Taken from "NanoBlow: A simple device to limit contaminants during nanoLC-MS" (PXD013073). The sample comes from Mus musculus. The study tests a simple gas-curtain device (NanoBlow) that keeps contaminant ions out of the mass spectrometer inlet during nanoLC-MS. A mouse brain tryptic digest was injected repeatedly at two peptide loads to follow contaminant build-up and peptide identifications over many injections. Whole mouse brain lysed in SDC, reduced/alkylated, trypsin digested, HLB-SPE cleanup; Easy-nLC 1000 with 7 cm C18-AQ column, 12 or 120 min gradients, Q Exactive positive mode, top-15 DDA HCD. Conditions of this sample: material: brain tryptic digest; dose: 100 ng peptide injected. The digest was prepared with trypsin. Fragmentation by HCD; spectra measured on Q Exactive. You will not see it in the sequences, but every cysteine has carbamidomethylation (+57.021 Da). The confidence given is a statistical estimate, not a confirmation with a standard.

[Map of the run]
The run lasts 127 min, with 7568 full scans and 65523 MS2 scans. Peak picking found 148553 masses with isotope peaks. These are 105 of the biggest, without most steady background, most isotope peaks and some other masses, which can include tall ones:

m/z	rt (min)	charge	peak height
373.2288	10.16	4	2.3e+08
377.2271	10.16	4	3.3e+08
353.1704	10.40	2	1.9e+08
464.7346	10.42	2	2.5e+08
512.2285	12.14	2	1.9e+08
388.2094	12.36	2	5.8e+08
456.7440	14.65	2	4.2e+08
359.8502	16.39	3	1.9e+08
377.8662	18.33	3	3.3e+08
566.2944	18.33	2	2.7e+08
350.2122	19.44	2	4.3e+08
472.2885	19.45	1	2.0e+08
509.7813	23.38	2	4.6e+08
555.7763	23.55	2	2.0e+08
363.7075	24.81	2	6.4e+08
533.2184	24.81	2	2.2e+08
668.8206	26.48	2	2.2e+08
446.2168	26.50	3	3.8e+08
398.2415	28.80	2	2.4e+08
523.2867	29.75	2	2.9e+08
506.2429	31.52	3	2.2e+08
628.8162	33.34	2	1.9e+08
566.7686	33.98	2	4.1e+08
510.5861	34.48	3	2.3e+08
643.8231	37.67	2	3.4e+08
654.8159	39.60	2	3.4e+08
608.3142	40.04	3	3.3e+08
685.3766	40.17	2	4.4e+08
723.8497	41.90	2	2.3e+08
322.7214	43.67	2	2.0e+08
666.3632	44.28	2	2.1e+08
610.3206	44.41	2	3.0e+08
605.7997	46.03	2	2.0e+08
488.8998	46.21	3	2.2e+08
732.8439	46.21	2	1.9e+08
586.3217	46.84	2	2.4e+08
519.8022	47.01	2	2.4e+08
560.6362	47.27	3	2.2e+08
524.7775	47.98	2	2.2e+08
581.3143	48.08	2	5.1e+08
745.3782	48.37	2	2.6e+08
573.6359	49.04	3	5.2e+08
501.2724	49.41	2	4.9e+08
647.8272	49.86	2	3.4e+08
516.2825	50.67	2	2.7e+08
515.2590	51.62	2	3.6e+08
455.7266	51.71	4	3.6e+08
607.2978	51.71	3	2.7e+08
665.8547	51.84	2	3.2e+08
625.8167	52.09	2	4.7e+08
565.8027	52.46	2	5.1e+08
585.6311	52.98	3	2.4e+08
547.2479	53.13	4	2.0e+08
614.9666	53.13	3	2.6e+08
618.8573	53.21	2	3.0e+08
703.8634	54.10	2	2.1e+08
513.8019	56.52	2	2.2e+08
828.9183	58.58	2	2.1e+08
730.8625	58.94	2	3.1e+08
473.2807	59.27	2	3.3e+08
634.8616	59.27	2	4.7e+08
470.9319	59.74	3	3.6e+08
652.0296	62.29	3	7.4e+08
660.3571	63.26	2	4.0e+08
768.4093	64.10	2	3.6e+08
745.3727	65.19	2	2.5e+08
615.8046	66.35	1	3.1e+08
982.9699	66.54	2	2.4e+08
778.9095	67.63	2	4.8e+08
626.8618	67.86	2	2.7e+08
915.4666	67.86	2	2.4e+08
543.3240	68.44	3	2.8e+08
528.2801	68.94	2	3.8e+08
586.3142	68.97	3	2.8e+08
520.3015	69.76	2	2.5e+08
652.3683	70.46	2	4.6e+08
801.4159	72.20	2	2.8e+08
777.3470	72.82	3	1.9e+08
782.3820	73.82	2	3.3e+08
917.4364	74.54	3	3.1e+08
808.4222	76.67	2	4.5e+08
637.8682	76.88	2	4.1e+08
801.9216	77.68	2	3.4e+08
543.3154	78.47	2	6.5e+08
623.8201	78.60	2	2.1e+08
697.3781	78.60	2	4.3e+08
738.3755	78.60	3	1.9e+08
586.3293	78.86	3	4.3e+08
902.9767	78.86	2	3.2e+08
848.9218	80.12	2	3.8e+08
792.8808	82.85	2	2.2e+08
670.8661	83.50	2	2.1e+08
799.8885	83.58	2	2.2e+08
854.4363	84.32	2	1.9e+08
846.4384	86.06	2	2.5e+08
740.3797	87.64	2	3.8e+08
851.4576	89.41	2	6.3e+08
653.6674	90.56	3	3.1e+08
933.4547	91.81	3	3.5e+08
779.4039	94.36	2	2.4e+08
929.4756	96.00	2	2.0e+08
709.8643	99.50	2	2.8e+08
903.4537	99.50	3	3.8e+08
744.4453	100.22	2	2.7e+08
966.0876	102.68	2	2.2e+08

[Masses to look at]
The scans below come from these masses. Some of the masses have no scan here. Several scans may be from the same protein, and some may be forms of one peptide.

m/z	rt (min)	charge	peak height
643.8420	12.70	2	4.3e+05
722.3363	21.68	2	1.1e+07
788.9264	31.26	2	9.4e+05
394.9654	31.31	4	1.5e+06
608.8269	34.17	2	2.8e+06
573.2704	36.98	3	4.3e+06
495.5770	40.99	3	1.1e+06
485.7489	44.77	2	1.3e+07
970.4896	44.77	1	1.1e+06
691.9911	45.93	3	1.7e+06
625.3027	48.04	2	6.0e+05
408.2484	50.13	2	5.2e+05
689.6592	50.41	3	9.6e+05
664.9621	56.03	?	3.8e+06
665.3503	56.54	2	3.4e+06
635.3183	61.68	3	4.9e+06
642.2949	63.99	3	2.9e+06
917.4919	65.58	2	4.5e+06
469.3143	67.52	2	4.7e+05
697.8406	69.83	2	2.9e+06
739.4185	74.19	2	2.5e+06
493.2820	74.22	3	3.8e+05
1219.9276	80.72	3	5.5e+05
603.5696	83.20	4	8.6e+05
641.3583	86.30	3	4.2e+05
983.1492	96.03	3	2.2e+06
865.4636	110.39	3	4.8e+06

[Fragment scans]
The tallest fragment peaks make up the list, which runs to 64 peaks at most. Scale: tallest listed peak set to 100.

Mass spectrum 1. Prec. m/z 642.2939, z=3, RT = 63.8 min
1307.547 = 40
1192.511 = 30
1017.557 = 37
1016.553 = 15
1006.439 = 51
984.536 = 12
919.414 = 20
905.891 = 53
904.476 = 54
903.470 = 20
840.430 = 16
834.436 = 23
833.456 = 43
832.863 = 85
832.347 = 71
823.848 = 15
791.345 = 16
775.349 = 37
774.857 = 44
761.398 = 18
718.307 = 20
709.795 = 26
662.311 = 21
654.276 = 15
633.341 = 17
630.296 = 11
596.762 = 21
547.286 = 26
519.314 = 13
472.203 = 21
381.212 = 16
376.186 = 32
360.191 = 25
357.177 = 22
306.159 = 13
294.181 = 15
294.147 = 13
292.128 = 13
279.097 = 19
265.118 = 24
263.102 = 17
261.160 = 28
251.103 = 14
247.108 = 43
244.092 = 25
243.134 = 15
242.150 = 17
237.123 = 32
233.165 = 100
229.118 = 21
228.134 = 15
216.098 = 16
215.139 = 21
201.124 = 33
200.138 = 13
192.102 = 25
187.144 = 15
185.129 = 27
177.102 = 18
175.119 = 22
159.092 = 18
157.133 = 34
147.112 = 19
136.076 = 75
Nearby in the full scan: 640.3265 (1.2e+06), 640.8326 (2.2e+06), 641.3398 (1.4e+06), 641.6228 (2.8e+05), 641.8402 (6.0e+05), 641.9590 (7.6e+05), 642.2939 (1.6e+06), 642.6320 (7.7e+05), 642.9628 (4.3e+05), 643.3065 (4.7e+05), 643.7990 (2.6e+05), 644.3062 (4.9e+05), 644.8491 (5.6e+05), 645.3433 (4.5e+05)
Peaks accounted for: 147.112 y1 +K | 547.286 y4 +ERD | 662.311 y5 +D | 791.345 y6 +E | 919.414 y7 +Q | 1006.439 y8 +S | 1192.511 y9 +W | 596.762 y9^2+ | 1307.547 y10 +D | 654.276 y10^2+ | 718.307 y11^2+ +Q | 774.857 y12^2+ +L | 832.347 y13^2+ +D | 905.891 y14^2+ +F | 261.160 b2 +IF | 376.186 b3 +D | 709.795 y11-NH3^2+ | 823.848 y13-NH3^2+ | 233.165 a2 | 357.177 internal-DLQ | 472.203 internal-DLQD | 159.092 imm(W)
Best match: IFDLQDWSQEDERDK at M+1
Probability: 90%
Protein: Succinate--CoA ligase [ADP-forming] subunit beta, mitochondrial (Sucla2, Q9Z2I9)

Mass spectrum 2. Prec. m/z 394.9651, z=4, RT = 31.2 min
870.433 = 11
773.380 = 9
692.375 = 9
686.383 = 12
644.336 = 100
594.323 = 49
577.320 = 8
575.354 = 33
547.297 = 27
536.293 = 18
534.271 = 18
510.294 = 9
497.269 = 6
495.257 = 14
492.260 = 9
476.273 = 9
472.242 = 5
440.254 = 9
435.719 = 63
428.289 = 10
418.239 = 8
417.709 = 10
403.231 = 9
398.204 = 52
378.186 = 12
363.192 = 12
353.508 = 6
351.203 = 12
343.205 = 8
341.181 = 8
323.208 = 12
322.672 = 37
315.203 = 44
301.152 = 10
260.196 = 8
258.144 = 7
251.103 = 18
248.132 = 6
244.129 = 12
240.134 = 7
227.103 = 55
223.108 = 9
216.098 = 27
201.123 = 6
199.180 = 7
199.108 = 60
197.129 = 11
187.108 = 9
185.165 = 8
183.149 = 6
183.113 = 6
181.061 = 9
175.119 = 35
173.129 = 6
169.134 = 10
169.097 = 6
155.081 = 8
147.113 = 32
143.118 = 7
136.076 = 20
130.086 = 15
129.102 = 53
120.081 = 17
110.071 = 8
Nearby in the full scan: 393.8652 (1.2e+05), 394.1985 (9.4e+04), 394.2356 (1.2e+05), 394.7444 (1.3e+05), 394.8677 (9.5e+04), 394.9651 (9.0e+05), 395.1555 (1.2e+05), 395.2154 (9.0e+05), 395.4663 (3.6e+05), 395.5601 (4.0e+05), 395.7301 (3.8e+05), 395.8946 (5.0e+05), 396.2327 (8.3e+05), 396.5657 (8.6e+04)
Peaks accounted for: 175.119 y1 +R | 418.239 y3 +KD | 644.336 y5 +PE | 322.672 y5^2+ | 773.380 y6 +E | 870.433 y7 +P | 435.719 y7^2+ | 492.260 y8^2+ +I | 244.129 b2 +KD | 341.181 b3 +P | 398.204 b4 +G | 495.257 b5 +P | 248.132 b5^2+ | 594.323 b6 +V | 378.186 y6-H2O^2+ | 227.103 b2-NH3 | 155.081 internal-PG | 169.134 internal-PV-CO | 197.129 internal-PV | 240.134 internal-EK-H2O | 258.144 internal-EK | 351.203 internal-PGPV
Best match: KDPGPVIPEPEKDR
Probability: 99%
Protein: Microtubule-associated protein 6 (Map6, Q7TSJ2)

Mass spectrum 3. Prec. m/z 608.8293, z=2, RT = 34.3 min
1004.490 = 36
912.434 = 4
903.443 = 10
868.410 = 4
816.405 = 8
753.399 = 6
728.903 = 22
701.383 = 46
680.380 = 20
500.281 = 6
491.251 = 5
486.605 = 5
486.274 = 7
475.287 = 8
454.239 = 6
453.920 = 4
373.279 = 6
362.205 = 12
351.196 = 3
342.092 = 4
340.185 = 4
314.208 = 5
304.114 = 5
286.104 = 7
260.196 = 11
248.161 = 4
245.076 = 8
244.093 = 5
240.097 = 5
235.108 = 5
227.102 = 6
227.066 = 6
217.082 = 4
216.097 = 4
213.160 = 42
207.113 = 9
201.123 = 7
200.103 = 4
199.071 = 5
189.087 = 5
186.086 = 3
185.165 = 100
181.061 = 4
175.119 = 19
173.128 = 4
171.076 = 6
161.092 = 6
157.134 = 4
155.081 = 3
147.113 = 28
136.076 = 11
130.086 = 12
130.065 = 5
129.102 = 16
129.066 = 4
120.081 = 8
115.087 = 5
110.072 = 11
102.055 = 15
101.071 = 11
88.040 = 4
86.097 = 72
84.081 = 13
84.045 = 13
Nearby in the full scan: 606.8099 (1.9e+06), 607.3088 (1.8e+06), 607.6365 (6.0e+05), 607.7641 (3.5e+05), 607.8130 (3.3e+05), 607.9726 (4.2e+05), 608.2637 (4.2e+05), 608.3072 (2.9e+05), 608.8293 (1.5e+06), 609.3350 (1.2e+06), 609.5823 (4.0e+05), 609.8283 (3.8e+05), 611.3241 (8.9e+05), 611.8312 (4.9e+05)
Peaks accounted for: 147.113 y1 +K | 248.161 y2 +T | 362.205 y3 +N | 475.287 y4 +I | 701.383 y6 +PE | 351.196 y6^2+ | 816.405 y7 +D | 903.443 y8 +S | 1004.490 y9 +T | 213.160 b2 +LV | 314.208 b3 +T | 129.102 y1-H2O | 130.086 y1-NH3 | 185.165 a2 | 161.092 internal-TS-CO | 171.076 internal-TS-H2O | 173.128 internal-VT-CO | 189.087 internal-TS | 201.123 internal-VT | 216.097 internal-NT | 227.102 internal-PE | 286.104 internal-TSD-H2O | 304.114 internal-TSD | 340.185 internal-PEI | 84.045 imm(E-H2O) | 84.081 imm(K-NH3) | 86.097 imm(L/I) | 88.040 imm(D) | 102.055 imm(E)
Best match: LVTSDPEINTK
Probability: 99%
Protein: Nuclear migration protein nudC (Nudc, O35685)

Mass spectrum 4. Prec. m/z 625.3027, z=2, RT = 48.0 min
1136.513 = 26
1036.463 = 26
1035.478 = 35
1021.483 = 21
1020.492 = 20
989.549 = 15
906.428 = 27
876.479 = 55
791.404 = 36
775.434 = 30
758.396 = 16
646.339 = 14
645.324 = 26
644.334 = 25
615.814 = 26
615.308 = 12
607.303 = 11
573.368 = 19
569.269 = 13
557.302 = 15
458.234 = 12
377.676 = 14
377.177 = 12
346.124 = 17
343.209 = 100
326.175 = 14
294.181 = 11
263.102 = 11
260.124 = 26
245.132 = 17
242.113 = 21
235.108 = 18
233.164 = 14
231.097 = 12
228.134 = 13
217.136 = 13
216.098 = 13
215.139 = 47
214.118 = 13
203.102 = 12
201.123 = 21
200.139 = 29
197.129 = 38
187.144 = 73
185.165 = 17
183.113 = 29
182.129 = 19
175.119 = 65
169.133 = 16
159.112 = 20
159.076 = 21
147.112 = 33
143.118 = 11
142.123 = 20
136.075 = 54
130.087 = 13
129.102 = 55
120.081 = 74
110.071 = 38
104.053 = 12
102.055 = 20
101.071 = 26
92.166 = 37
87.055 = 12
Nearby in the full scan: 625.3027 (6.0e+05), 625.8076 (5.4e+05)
Peaks accounted for: 175.119 y1 +R | 343.209 y3 +PA | 458.234 y4 +D | 557.302 y5 +V | 644.334 y6 +S | 791.404 y7 +F | 906.428 y8 +D | 1035.478 y9 +E | 1136.513 y10 +T | 215.139 b2 +IT | 197.129 b2-H2O | 326.175 b3-H2O | 187.144 a2 | 346.124 internal-TED | 102.055 imm(E) | 120.081 imm(F)
Best match: ITEDFSVDPAR
Probability: 99%
Protein: Chronophin (Pdxp, P60487)

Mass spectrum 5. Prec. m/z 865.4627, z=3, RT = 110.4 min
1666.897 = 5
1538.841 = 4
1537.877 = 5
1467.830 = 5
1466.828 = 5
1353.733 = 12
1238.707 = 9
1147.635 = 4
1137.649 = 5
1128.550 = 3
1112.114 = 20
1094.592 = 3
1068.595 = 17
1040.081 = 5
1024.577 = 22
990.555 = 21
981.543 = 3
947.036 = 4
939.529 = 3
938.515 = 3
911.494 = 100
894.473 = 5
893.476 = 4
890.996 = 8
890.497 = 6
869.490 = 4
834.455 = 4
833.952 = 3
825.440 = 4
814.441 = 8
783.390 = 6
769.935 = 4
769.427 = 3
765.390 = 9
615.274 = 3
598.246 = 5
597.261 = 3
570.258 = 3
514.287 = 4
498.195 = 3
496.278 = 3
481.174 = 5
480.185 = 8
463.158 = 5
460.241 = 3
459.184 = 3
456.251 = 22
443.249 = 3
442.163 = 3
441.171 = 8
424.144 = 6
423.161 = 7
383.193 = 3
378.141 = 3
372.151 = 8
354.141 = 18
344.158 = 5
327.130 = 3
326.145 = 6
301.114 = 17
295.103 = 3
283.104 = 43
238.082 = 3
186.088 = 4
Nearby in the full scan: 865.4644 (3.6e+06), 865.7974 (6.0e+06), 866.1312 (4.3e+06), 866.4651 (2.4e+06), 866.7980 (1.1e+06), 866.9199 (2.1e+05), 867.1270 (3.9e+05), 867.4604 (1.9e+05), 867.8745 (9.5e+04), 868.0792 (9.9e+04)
Peaks accounted for: 460.241 y4 | 814.441 y7 +PTR | 911.494 y8 +P | 456.251 y8^2+ | 1024.577 y9 +L | 1137.649 y10 +I | 1238.707 y11 +T | 1353.733 y12 +D | 1466.828 y13 +L | 1537.877 y14 +A | 769.427 y14^2+ | 1666.897 y15 +E | 833.952 y15^2+ | 890.497 y16^2+ +L | 947.036 y17^2+ +L | 990.555 y18^2+ +S | 1040.081 y19^2+ +V | 1068.595 y20^2+ +G | 1112.114 y21^2+ +S | 1147.635 y22^2+ +A | 301.114 b3 +EGN | 372.151 b4 +A | 459.184 b5 +S | 615.274 b7 +GV | 1128.550 b12 | 893.476 y8-H2O | 894.473 y8-NH3 | 825.440 y15-NH3^2+ | 938.515 y17-NH3^2+ | 981.543 y18-H2O^2+ | 283.104 b3-H2O | 354.141 b4-H2O | 441.171 b5-H2O | 442.163 b5-NH3 | 498.195 b6-H2O | 597.261 b7-H2O | 598.246 b7-NH3 | 344.158 a4 | 186.088 internal-NA | 443.249 internal-SLLE | 769.935 y14^2+ 13C | 834.455 y15^2+ 13C | 890.996 y16^2+ 13C | 1467.830 y13 13C
Best match: EGNASGVSLLEALDTILPPTRPTDK
Probability: 90%
Protein: Elongation factor 1-alpha 2 (Eef1a2, P62631)

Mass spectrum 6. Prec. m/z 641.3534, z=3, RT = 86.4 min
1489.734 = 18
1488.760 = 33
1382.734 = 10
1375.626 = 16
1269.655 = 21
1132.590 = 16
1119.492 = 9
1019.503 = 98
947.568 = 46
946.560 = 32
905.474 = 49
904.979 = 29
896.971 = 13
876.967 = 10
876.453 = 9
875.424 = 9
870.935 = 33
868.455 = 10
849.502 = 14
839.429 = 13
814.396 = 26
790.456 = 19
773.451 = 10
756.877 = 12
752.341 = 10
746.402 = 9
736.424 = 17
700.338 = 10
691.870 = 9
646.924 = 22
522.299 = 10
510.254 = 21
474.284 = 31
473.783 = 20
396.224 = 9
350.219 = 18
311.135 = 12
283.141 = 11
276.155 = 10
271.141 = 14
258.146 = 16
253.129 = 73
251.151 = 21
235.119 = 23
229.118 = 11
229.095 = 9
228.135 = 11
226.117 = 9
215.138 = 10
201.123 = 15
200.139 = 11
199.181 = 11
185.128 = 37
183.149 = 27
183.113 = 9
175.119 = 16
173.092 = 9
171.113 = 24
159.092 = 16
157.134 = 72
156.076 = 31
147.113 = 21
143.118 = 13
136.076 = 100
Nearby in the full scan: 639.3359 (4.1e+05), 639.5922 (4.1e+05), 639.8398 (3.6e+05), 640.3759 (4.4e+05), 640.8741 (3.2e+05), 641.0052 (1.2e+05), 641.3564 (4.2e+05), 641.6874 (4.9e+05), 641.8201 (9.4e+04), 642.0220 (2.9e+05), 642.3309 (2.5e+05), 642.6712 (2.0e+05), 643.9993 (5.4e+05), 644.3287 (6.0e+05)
Peaks accounted for: 147.113 y1 +K | 276.155 y2 +E | 752.341 y6 | 1019.503 y9 +PGL | 510.254 y9^2+ | 1132.590 y10 +L | 1269.655 y11 +H | 1382.734 y12 +I | 691.870 y12^2+ | 904.979 y17^2+ | 171.113 b2 +IG | 790.456 b8 | 258.146 y2-H2O | 522.299 b6-H2O | 143.118 a2 | 229.095 internal-GNG | 271.141 internal-NGV | 350.219 internal-VIH | 905.474 y17^2+ 13C
Best match: IGNGVVIHLPGLFEEAEK
Probability: 99%
Protein: Adenylosuccinate synthetase isozyme 2 (Adss2, P46664) (or a close relative)

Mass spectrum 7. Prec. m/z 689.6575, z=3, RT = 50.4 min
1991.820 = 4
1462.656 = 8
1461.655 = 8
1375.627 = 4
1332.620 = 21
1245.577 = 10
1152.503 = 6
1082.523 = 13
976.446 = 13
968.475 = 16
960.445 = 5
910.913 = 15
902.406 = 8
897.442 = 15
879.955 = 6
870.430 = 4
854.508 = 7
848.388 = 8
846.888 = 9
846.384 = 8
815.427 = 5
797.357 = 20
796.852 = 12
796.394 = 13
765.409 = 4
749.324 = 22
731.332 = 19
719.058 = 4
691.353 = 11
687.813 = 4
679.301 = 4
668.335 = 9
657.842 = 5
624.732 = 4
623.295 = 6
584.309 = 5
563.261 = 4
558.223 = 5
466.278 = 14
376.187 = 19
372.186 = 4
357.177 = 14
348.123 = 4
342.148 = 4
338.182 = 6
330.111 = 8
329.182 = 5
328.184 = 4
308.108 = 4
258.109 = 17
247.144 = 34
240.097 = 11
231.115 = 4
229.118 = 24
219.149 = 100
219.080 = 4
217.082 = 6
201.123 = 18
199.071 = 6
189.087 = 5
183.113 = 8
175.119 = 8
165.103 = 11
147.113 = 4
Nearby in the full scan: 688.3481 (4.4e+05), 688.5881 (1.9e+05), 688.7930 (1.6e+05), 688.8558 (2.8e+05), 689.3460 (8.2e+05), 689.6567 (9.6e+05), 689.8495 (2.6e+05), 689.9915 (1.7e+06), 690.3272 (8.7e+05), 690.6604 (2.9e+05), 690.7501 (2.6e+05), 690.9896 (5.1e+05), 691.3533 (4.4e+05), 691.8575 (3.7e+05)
Peaks accounted for: 147.113 y1 +K | 976.446 y8 | 1461.655 b11 | 731.332 b11^2+ | 796.852 b12^2+ +M | 846.384 b13^2+ +V | 229.118 y4-H2O^2+ | 797.357 b12^2+ 13C | 846.888 b13^2+ 13C | 1462.656 b11 13C
Best match: [+42.0106]-AAYSWWRQPSWMVDNK
Probability: 90%
Protein: Leukemia inhibitory factor receptor (Lifr, P42703)

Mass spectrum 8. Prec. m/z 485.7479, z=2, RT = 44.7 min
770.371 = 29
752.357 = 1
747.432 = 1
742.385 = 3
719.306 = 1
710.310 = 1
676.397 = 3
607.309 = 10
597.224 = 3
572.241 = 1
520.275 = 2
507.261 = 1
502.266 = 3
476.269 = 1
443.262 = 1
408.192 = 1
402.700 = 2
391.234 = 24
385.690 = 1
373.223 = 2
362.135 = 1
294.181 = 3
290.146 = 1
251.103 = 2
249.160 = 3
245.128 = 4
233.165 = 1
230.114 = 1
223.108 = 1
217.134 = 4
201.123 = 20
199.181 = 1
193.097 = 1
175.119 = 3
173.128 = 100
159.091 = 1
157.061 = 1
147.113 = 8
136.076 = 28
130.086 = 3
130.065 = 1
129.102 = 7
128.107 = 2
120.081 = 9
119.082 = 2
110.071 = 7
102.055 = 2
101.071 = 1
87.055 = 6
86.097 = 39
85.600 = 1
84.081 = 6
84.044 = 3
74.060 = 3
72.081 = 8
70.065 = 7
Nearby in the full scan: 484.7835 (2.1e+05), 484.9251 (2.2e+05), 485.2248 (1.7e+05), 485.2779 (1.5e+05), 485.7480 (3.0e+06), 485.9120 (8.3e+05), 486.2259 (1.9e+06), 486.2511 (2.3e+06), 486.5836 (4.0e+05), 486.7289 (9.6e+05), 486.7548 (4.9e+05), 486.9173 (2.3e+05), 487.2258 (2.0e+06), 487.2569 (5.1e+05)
Peaks accounted for: 147.113 y1 +K | 294.181 y2 +F | 391.234 y3 +P | 520.275 y4 +E | 607.309 y5 +S | 770.371 y6 +Y | 385.690 y6^2+ | 201.123 b2 +SL | 129.102 y1-H2O | 130.086 y1-NH3 | 373.223 y3-H2O | 502.266 y4-H2O | 752.357 y6-H2O | 173.128 a2 | 217.134 internal-PF-CO | 223.108 internal-YS-CO | 245.128 internal-PF | 251.103 internal-YS | 70.065 imm(P) | 84.044 imm(E-H2O) | 84.081 imm(K-NH3) | 86.097 imm(L/I) | 102.055 imm(E) | 120.081 imm(F) | 136.076 imm(Y)
Best match: SLYSEPFK
Probability: 99%
Protein: Microtubule-associated protein 6 (Map6, Q7TSJ2)
Probable second peptide in the scan: HEDTNLASSTLLR [z=3] - 175.119 y1 | 597.224 b5 | 676.397 y6 | 710.310 b6 | 747.432 y7

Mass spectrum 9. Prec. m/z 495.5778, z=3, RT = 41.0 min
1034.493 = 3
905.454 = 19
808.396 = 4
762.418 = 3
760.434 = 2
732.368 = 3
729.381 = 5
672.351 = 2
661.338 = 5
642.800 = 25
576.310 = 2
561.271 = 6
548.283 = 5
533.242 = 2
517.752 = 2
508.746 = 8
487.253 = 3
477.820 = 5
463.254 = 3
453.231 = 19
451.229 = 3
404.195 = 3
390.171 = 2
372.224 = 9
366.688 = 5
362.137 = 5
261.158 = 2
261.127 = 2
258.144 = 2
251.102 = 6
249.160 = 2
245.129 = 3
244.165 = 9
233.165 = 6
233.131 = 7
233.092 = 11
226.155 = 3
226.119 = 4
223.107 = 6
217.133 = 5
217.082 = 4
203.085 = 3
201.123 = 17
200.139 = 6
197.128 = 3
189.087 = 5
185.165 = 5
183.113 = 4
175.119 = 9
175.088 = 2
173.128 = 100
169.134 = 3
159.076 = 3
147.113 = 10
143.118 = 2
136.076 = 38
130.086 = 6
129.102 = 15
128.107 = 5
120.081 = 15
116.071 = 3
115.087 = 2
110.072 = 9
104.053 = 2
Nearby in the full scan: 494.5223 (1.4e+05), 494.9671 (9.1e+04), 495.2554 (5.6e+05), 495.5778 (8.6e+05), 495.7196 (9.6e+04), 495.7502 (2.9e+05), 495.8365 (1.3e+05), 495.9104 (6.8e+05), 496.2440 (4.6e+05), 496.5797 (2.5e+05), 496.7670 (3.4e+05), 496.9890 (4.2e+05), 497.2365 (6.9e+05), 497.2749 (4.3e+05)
Relative to scan 8, this peptide measures about 514.23 Da heavier. Shared peaks include that scan's b2 and y1. Shifted by that mass, divided by the ion's charge: that scan's y2 to 808.396 (y6 here), y3 to 905.454 (y7 here), y4 to 1034.493 (y8 here), y6^2+ to 642.800 (y10^2+ here).
Peaks accounted for: 147.113 y1 +K | 244.165 y2 +P | 404.195 y3 +C | 533.242 y4 +E | 661.338 y5 +K | 808.396 y6 +F | 905.454 y7 +P | 453.231 y7^2+ | 1034.493 y8 +E | 517.752 y8^2+ | 561.271 y9^2+ +S | 642.800 y10^2+ +Y | 201.123 b2 +SL | 129.102 y1-H2O | 130.086 y1-NH3 | 226.155 y2-H2O | 508.746 y8-H2O^2+ | 183.113 b2-H2O | 173.128 a2 | 189.087 internal-SE-CO | 217.082 internal-SE | 217.133 internal-PF-CO | 223.107 internal-YS-CO | 233.092 internal-YS-H2O | 245.129 internal-PF | 251.102 internal-YS | 258.144 internal-KE | 120.081 imm(F) | 136.076 imm(Y)
Best match: SLYSEPFKECPK
Probability: 99%
Protein: Microtubule-associated protein 6 (Map6, Q7TSJ2)

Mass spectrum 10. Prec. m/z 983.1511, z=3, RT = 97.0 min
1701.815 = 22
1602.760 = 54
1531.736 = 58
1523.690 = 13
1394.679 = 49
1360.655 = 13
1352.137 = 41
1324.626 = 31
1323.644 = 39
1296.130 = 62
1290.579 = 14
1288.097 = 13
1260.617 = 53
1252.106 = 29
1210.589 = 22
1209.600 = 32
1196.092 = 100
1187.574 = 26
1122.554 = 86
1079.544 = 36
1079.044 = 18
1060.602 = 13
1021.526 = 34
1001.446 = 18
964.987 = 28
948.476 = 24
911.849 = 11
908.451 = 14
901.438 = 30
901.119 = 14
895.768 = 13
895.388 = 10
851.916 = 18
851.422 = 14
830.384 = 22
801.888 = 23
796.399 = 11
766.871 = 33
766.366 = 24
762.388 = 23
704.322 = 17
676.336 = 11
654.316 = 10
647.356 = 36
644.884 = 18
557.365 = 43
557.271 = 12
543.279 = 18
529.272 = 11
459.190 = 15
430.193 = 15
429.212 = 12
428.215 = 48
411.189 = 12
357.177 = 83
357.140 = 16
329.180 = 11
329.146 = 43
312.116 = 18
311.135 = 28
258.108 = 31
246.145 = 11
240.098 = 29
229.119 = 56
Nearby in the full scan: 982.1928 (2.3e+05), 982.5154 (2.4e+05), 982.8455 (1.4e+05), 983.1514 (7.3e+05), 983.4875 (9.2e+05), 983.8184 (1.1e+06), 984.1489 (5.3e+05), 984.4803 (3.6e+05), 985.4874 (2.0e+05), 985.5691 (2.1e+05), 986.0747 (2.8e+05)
Peaks accounted for: 647.356 y5 | 762.388 y6 +D | 948.476 y8 +SV | 1209.600 y11 +GGF | 1323.644 y12 +N | 1394.679 y13 +A | 1531.736 y14 +H | 766.366 y14^2+ | 1602.760 y15 +A | 801.888 y15^2+ | 851.422 y16^2+ +V | 964.987 y18^2+ +NL | 1021.526 y19^2+ +L | 1079.044 y20^2+ +D | 1122.554 y21^2+ +S | 1196.092 y22^2+ +F | 1260.617 y23^2+ +E | 1296.130 y24^2+ +A | 229.119 b2 +VE | 357.177 b3 +Q | 428.215 b4 +A | 704.322 b6 +EF | 1187.574 y22-NH3^2+ | 1252.106 y23-NH3^2+ | 411.189 b4-NH3 | 1001.446 b9-H2O | 329.180 a3 | 676.336 a6 | 240.098 internal-EQ-H2O | 258.108 internal-EQ | 311.135 internal-EQA-H2O | 329.146 internal-EQA | 430.193 internal-SDLN | 766.871 y14^2+ 13C | 1079.544 y20^2+ 13C
Best match: VEQAEFSDLNLVAHANGGFSVDMEVLR
Probability: 99%
Protein: Synapsin-1 (Syn1, O88935)

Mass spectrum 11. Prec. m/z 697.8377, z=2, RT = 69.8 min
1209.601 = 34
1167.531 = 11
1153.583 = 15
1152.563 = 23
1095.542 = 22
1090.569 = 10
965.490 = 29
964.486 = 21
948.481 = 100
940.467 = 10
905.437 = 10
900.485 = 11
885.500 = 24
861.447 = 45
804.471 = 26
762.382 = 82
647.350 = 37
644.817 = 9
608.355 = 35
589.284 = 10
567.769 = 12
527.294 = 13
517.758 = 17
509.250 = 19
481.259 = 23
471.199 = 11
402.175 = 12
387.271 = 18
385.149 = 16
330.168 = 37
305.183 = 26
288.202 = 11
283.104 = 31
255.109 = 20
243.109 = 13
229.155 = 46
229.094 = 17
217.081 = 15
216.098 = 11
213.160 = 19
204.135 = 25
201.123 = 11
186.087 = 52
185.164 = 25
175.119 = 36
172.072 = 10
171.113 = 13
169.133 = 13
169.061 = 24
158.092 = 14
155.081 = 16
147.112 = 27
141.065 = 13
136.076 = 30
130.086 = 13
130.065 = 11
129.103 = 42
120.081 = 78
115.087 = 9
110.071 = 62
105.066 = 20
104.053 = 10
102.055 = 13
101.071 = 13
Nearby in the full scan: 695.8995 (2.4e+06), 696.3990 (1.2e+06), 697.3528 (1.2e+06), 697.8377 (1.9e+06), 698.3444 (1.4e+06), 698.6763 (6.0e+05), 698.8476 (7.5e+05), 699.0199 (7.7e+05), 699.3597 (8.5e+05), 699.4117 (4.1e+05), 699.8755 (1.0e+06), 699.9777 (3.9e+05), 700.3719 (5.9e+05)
Relative to scan 10, the neutral mass is about 1552.77 Da lighter. Recurring here: scan 10's y5, y6, y8 and y11.
Peaks accounted for: 175.119 y1 +R | 288.202 y2 +L | 387.271 y3 +V | 647.350 y5 +ME | 762.382 y6 +D | 861.447 y7 +V | 948.481 y8 +S | 1095.542 y9 +F | 1152.563 y10 +G | 1209.601 y11 +G | 186.087 b2 +AN | 243.109 b3 +G | 169.061 b2-NH3 | 283.104 b4-NH3 | 158.092 a2 | 172.072 internal-NG | 185.164 internal-VL-CO | 213.160 internal-VL | 229.094 internal-NGG | 102.055 imm(E) | 104.053 imm(M) | 120.081 imm(F)
Best match: ANGGFSVDMEVLR
Probability: 99%
Protein: Synapsin-1 (Syn1, O88935)

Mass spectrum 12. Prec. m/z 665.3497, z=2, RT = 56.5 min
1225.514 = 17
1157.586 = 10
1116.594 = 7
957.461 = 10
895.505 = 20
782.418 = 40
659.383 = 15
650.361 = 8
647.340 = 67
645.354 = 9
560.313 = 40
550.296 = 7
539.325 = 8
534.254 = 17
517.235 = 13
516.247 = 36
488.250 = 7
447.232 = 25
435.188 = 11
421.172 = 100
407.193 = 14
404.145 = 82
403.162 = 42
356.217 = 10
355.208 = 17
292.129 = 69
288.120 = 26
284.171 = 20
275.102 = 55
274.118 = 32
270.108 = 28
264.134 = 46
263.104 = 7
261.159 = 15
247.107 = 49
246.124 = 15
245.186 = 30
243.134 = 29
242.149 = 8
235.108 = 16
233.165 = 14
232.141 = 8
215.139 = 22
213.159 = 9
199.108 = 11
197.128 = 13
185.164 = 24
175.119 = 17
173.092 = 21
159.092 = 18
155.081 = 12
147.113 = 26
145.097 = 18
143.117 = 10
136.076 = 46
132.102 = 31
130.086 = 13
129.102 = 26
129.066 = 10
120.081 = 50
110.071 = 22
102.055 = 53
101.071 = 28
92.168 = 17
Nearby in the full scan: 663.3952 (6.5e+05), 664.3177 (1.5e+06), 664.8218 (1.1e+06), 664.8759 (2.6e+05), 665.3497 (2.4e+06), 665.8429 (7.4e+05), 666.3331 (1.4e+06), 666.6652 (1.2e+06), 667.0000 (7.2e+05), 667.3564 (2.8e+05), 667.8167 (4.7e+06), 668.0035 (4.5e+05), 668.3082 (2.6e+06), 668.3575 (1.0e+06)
Peaks accounted for: 147.113 y1 +K | 284.171 y2 +H | 355.208 y3 +A | 539.325 y5 +AL | 782.418 y7 +DQ | 895.505 y8 +I | 1157.586 y10 +DF | 173.092 b2 +AT | 288.120 b3 +D | 435.188 b4 +F | 129.102 y1-H2O | 130.086 y1-NH3 | 650.361 y6-NH3 | 155.081 b2-H2O | 270.108 b3-H2O | 957.461 b9-H2O | 145.097 a2 | 407.193 a4 | 101.071 imm(Q) | 110.071 imm(H) | 120.081 imm(F)
Best match: ATDFIDQALAHK
Probability: 99%
Protein: Dual specificity protein phosphatase 3 (Dusp3, Q9D7X3)

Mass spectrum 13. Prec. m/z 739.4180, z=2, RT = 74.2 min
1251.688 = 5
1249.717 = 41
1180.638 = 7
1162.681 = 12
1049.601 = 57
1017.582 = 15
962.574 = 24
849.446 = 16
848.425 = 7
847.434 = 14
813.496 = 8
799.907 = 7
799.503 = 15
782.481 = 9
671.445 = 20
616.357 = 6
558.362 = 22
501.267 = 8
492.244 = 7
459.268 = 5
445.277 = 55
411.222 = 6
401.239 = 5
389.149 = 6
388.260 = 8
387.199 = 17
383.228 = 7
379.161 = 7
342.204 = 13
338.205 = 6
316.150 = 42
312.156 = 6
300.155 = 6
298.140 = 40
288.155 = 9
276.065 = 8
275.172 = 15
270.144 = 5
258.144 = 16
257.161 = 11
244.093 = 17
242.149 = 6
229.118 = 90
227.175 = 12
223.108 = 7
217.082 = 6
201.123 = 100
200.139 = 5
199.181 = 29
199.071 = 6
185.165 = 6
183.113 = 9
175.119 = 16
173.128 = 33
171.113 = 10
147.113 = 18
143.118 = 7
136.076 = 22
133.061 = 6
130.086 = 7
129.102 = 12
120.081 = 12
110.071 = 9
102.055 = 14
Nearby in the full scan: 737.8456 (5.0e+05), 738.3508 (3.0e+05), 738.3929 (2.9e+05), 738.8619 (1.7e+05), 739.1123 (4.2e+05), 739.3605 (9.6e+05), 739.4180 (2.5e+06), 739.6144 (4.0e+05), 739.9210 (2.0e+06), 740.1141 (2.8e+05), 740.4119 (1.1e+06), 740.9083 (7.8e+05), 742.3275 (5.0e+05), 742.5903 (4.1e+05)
Peaks accounted for: 147.113 y1 +K | 275.172 y2 +Q | 388.260 y3 +L | 445.277 y4 +G | 558.362 y5 +L | 671.445 y6 +L | 799.503 y7 +Q | 962.574 y8 +Y | 1049.601 y9 +S | 1162.681 y10 +L | 1249.717 y11 +S | 229.118 b2 +VE | 316.150 b3 +S | 129.102 y1-H2O | 130.086 y1-NH3 | 257.161 y2-H2O | 258.144 y2-NH3 | 782.481 y7-NH3 | 616.357 y11-H2O^2+ | 298.140 b3-H2O | 411.222 b4-H2O | 201.123 a2 | 288.155 a3 | 143.118 internal-LG-CO | 171.113 internal-LG | 199.071 internal-ES-H2O | 199.181 internal-LL-CO | 217.082 internal-ES | 227.175 internal-LL | 242.149 internal-QL | 379.161 internal-SYQ | 492.244 internal-LSYQ | 102.055 imm(E) | 136.076 imm(Y)
Best match: VESLSYQLLGLQK
Probability: 99%
Protein: Lamin-B2 (Lmnb2, P21619)

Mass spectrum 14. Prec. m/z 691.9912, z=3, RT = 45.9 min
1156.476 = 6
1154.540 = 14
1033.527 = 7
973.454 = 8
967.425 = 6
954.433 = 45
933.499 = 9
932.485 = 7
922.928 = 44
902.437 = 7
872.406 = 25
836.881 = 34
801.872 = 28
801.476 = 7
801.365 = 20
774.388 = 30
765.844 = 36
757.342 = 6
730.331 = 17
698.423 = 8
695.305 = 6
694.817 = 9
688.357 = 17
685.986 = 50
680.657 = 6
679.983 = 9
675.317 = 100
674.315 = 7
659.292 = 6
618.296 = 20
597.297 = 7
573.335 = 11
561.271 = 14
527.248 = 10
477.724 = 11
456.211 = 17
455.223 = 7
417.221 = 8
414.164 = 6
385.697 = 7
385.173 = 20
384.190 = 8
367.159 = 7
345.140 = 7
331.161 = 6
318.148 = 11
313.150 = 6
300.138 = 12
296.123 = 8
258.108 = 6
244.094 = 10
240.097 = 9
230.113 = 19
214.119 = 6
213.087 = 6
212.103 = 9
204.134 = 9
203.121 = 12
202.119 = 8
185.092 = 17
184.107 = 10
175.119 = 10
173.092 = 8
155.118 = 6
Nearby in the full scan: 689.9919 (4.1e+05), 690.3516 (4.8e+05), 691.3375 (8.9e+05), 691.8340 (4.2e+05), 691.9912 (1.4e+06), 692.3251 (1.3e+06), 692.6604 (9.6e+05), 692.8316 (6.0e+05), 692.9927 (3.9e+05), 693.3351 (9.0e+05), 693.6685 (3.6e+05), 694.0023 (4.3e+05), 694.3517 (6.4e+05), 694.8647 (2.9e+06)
Peaks accounted for: 175.119 y1 +R | 417.221 y5 | 561.271 y7 +GS | 618.296 y8 +G | 675.317 y9 +G | 774.388 y10 +V | 902.437 y11 +Q | 694.817 y15^2+ | 730.331 y16^2+ +A | 765.844 y17^2+ +A | 801.365 y18^2+ +A | 836.881 y19^2+ +A | 872.406 y20^2+ +A | 922.928 y21^2+ +T | 973.454 y22^2+ +T | 230.113 b2 +QT | 331.161 b3 +T | 757.342 y17-NH3^2+ | 212.103 b2-H2O | 213.087 b2-NH3 | 313.150 b3-H2O | 384.190 b4-H2O | 385.173 b4-NH3 | 455.223 b5-H2O | 456.211 b5-NH3 | 597.297 b7-H2O | 202.119 a2 | 685.986 prec-H2O^3+ | 173.092 internal-TA | 214.119 internal-AAA | 801.872 y18^2+ 13C
Best match: QTTAAAAATFSEQVGGGSGGAGR + a sodium ion in place of a proton (+21.982 Da) (site open)
Probability: 90%
Protein: Synapsin-1 (Syn1, O88935)

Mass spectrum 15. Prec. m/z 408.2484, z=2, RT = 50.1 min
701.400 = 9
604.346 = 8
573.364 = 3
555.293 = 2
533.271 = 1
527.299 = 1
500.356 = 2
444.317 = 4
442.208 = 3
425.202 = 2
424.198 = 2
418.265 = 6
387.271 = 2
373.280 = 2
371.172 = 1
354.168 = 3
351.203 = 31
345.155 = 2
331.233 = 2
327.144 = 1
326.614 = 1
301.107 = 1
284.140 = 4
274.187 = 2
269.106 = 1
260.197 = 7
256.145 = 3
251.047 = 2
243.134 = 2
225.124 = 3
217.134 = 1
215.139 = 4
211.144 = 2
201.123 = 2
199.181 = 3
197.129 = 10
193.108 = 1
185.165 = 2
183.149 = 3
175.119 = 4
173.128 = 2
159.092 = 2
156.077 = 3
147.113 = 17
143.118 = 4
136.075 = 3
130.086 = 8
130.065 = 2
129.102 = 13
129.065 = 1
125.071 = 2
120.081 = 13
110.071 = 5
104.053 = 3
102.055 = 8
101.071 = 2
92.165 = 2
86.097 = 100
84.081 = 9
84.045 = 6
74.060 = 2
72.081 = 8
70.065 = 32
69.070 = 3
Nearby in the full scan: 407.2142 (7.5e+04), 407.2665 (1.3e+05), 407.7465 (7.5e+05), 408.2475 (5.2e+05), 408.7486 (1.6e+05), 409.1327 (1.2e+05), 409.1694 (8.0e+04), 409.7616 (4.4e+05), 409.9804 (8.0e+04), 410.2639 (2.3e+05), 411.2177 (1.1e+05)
Peaks accounted for: 147.113 y1 +K | 260.197 y2 +L | 373.280 y3 +L | 444.317 y4 +A | 573.364 y5 +E | 243.134 b2 +EL | 129.102 y1-H2O | 130.086 y1-NH3 | 225.124 b2-H2O | 354.168 b3-H2O | 425.202 b4-H2O | 102.055 a1 | 215.139 a2 | 84.045 imm(E-H2O) | 84.081 imm(K-NH3) | 86.097 imm(L/I)
Best match: ELEALLK
Probability: 80%
Also possible: EIEALIK (confidence 10%)
Protein: Dihydroorotate dehydrogenase (quinone), mitochondrial (Dhodh, O35435) (or a close relative)
Probable second peptide in the scan: IPWSALK [z=2] - 211.144 b2 | 331.233 y3 | 418.265 y4 | 555.293 b5 | 604.346 y5 | 701.400 y6

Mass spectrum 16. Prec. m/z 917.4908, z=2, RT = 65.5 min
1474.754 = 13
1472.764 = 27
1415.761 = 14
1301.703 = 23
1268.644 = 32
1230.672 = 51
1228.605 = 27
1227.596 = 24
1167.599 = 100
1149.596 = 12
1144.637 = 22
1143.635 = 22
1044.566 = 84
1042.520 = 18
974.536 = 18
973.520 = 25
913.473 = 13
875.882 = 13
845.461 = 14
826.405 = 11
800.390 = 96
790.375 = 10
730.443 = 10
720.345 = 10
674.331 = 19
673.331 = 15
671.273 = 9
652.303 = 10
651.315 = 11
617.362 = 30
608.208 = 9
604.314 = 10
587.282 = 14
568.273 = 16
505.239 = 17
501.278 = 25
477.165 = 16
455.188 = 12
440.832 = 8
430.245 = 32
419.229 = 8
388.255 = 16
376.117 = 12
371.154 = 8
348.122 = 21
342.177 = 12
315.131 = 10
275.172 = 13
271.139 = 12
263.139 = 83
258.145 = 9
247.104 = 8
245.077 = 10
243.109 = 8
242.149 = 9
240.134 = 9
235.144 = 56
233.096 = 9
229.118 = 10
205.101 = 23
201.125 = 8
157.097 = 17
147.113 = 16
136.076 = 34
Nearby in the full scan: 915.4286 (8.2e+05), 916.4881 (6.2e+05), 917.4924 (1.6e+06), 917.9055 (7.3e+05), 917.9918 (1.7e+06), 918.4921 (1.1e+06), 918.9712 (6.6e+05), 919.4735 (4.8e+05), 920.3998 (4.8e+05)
Peaks accounted for: 147.113 y1 +K | 275.172 y2 +Q | 388.255 y3 +L | 617.362 y5 +TQ | 730.443 y6 +I | 845.461 y7 +D | 973.520 y8 +Q | 1044.566 y9 +A | 1143.635 y10 +V | 1230.672 y11 +S | 1301.703 y12 +A | 1415.761 y13 +N | 1472.764 y14 +G | 263.139 b2 +VY | 419.229 b4 +VG | 604.314 b6 +NA | 258.145 y2-NH3 | 587.282 b6-NH3 | 673.331 b7-H2O | 235.144 a2 | 157.097 internal-VG | 201.125 internal-DI-CO | 229.118 internal-DI | 242.149 internal-QL | 243.109 internal-GNA | 271.139 internal-VGN | 315.131 internal-AQD | 342.177 internal-VGNA | 136.076 imm(Y) | 1144.637 y10 13C
Best match: VYVGNASVAQDITQLQK
Probability: 99%
Protein: Dual specificity protein phosphatase 3 (Dusp3, Q9D7X3)
Probable second peptide in the scan: TMDEMGQEIPSDAPWK [z=2] - 233.096 b2 | 348.122 b3 | 430.245 y3 | 477.165 b4 | 501.278 y4 | 608.208 b5 | 800.390 y7 | 913.473 y8 | 1042.520 y9 | 1227.596 y11

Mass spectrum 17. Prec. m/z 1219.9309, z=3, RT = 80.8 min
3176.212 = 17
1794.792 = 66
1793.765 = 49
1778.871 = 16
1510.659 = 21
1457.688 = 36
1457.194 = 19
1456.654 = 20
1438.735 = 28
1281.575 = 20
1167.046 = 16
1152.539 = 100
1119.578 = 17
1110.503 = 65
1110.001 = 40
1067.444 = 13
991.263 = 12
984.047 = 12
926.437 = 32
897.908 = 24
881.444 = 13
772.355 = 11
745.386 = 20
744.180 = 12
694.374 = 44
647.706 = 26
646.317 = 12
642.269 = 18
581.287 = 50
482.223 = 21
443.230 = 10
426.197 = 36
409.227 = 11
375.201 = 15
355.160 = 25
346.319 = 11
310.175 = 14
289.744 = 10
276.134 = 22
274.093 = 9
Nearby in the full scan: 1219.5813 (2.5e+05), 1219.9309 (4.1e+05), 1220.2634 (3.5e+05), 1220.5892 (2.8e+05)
Peaks accounted for: 310.175 y2 +YK | 926.437 y8 | 1152.539 y10 +PE | 1281.575 y11 +E | 1794.792 y16 | 897.908 y16^2+ | 1110.503 y20^2+ | 1167.046 y21^2+ +L | 1457.194 y27^2+ | 276.134 b2 +FQ | 375.201 b3 +V | 745.386 b7 | 1438.735 b14 | 355.160 internal-PQE | 426.197 internal-PQEA | 482.223 internal-PPTDA | 581.287 internal-PPTDAV | 1457.688 y27^2+ 13C
Best match: FQVAVEAPPTDAVLPQEAPADTQ[+0.9840]EPEPTDTTTYK
Probability: 80%
Protein: NADH:ubiquinone oxidoreductase core subunit V3 (Ndufv3, Q3U422), if the peptide is right

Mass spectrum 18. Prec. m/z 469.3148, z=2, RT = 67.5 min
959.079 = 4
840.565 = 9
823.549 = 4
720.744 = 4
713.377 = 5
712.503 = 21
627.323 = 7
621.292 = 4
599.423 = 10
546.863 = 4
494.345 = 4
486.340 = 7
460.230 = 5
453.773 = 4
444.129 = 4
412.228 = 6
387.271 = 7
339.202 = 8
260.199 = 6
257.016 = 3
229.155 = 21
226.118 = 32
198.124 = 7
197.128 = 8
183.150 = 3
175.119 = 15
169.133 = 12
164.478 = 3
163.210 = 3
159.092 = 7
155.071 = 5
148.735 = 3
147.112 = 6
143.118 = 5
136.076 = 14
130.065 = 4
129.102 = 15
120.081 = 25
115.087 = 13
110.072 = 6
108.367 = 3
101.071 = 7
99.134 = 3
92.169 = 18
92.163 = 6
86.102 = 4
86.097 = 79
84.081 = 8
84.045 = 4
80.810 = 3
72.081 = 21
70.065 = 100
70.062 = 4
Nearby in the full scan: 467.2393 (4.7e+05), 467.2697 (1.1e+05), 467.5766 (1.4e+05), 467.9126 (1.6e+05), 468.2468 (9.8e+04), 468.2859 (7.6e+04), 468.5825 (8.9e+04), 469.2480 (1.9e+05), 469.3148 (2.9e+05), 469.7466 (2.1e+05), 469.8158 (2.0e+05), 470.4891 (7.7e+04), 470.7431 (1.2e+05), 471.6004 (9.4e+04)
Peaks accounted for: 175.119 y1 +R | 387.271 y3 +LV | 486.340 y4 +V | 599.423 y5 +L | 712.503 y6 +L | 840.565 y7 +Q | 226.118 b2 +PQ | 339.202 b3 +L | 198.124 a2 | 70.065 imm(P) | 72.081 imm(V) | 84.045 imm(Q-NH3) | 86.097 imm(L/I) | 101.071 imm(Q)
Best match: PQLLVLVR
Probability: 99%
Protein: Solute carrier family 12 member 5 (Slc12a5, Q91V14)

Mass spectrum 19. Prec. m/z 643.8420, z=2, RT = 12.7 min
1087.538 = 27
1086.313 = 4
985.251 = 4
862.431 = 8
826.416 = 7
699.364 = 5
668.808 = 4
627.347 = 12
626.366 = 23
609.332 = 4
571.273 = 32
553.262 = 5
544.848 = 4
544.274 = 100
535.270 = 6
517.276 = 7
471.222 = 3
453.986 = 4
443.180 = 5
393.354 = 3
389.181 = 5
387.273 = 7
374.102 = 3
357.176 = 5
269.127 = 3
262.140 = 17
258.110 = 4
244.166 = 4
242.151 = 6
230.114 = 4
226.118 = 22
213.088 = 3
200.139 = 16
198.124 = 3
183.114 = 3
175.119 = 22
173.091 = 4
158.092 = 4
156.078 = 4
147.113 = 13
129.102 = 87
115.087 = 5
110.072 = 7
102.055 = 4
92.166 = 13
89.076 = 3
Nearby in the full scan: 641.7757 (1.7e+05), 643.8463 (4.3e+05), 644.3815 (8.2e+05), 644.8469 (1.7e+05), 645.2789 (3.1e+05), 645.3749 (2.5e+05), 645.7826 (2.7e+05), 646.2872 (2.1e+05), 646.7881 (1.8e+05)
Peaks accounted for: 147.113 y1 +K | 262.140 y2 +D | 571.273 y5 +PPD | 699.364 y6 +K | 862.431 y7 +Y | 1087.538 y9 +PQ | 544.274 y9^2+ | 200.139 b2 +AK | 129.102 y1-H2O | 553.262 y5-H2O | 535.270 y9-H2O^2+ | 183.114 b2-NH3 | 198.124 internal-PQ-CO | 213.088 internal-PD | 226.118 internal-PQ | 389.181 internal-PQY | 517.276 internal-KPQY
Best match: AKPQYKPPDDK
Probability: 99%
Protein: Microtubule-associated protein 6 (Map6, Q7TSJ2)

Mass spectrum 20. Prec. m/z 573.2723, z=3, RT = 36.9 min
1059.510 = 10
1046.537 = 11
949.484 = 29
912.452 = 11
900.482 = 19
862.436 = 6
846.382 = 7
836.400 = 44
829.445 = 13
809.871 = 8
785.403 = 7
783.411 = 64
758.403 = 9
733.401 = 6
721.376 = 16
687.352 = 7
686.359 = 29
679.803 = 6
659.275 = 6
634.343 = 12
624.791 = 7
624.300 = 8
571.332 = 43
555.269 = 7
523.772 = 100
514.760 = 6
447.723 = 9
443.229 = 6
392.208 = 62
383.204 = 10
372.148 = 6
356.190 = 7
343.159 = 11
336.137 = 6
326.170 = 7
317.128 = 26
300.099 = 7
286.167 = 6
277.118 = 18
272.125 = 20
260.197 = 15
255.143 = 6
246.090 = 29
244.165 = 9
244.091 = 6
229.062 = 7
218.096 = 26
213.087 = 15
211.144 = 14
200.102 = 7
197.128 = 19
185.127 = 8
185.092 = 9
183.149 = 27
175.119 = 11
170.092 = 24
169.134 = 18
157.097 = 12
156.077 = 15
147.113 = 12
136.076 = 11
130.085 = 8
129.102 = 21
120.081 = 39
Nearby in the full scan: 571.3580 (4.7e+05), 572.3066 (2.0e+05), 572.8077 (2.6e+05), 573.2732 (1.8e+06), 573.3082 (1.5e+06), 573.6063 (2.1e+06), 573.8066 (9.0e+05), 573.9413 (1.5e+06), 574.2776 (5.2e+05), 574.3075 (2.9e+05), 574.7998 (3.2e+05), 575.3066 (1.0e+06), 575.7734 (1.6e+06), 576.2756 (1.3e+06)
Peaks accounted for: 147.113 y1 +K | 244.165 y2 +P | 571.332 y6 | 286.167 y6^2+ | 686.359 y7 +D | 783.411 y8 +P | 392.208 y8^2+ | 912.452 y9 +E | 1059.510 y10 +F | 624.300 y12^2+ +GM | 809.871 y16^2+ | 157.097 b2 +VG | 272.125 b3 +D | 343.159 b4 +A | 659.275 b7 +QGM | 130.085 y1-NH3 | 383.204 y8-H2O^2+ | 447.723 y9-H2O^2+ | 679.803 y13-NH3^2+ | 129.102 a2 | 244.091 internal-GDA | 317.128 internal-QGM | 336.137 internal-GMF | 372.148 internal-GDAQ | 120.081 imm(F)
Best match: VGDAQGMFEPDGGGRPK
Probability: 99%
Protein: Sodium/calcium exchanger 2 (Slc8a2, Q8K596)

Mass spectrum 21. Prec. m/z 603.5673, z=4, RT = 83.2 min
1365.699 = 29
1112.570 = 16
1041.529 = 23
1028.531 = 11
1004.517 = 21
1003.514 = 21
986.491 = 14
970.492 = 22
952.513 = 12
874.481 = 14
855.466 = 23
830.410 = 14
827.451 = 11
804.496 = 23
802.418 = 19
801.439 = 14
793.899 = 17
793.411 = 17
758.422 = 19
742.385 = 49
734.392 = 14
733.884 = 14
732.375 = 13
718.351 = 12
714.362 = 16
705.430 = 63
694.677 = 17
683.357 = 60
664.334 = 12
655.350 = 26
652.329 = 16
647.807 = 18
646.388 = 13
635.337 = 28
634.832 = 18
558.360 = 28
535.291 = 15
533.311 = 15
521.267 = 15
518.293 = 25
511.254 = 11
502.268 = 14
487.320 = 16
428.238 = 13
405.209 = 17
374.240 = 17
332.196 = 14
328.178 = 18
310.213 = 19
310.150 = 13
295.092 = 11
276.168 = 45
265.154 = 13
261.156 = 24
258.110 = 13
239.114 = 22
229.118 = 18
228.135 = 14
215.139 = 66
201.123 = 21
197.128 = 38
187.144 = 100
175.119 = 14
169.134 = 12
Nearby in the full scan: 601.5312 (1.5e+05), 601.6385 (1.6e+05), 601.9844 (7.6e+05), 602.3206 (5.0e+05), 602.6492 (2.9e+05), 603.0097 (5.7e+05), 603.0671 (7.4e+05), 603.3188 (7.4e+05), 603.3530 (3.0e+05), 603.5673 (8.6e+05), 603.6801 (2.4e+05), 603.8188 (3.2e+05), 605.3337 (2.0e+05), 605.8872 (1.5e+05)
Peaks accounted for: 175.119 y1 +R | 276.168 y2 +T | 742.385 y6 | 970.492 y8 +LD | 1041.529 y9 +A | 521.267 y9^2+ | 634.832 y11^2+ +VQ | 201.123 b2 +SI
Best match: SILSISDEAARVQALDQ[+0.9840]HLSTR
Probability: 75%
Protein: Cysteine--tRNA ligase, cytoplasmic (Cars1, Q9ER72), if the peptide is right

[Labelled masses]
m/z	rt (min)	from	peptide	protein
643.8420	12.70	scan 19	AKPQYKPPDDK	Map6
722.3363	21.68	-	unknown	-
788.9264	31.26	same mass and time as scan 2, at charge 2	KDPGPVIPEPEKDR	Map6
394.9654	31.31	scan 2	KDPGPVIPEPEKDR	Map6
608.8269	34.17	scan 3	LVTSDPEINTK	Nudc
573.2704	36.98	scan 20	VGDAQGMFEPDGGGRPK	Slc8a2
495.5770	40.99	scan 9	SLYSEPFKECPK	Map6
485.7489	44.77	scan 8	SLYSEPFK	Map6
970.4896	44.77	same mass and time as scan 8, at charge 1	SLYSEPFK	Map6
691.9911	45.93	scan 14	QTTAAAAATFSEQVGGGSGGAGR with a sodium ion in place of a proton (+21.982 Da) (unlocalised)	Syn1
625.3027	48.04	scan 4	ITEDFSVDPAR	Pdxp
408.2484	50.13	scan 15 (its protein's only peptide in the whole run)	ELEALLK (I or L uncertain)	Dhodh (or a close relative) (rests on one peptide)
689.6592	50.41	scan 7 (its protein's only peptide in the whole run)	[+42.0106]-AAYSWWRQPSWMVDNK	Lifr (rests on one peptide)
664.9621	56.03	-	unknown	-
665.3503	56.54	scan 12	ATDFIDQALAHK	Dusp3
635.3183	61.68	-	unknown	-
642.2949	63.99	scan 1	IFDLQDWSQEDERDK at M+1	Sucla2
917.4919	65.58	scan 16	VYVGNASVAQDITQLQK	Dusp3
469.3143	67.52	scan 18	PQLLVLVR	Slc12a5
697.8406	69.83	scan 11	ANGGFSVDMEVLR	Syn1
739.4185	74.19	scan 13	VESLSYQLLGLQK	Lmnb2
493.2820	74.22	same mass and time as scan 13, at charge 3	VESLSYQLLGLQK	Lmnb2
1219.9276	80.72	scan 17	FQVAVEAPPTDAVLPQEAPADTQ[+0.9840]EPEPTDTTTYK (uncertain)	Ndufv3, if the peptide is right
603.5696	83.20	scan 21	SILSISDEAARVQALDQ[+0.9840]HLSTR (uncertain)	Cars1, if the peptide is right
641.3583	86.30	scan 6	IGNGVVIHLPGLFEEAEK	Adss2 (or a close relative)
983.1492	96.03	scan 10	VEQAEFSDLNLVAHANGGFSVDMEVLR	Syn1
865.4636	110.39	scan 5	EGNASGVSLLEALDTILPPTRPTDK	Eef1a2

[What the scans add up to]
- Scans 2, 8, 9 and 19: 4 peptides of Microtubule-associated protein 6 (Map6, Q7TSJ2). These scans cover residues 448-458, 491-502 and 717-730 of its 906 residues.
- Scans 10, 11 and 14: 3 peptides of Synapsin-1 (Syn1, O88935). These scans cover residues 86-108 and 143-169 of its 706 residues.
- Scans 12 and 16: 2 peptides of Dual specificity protein phosphatase 3 (Dusp3, Q9D7X3). These scans cover residues 37-53 and 105-116 of its 185 residues.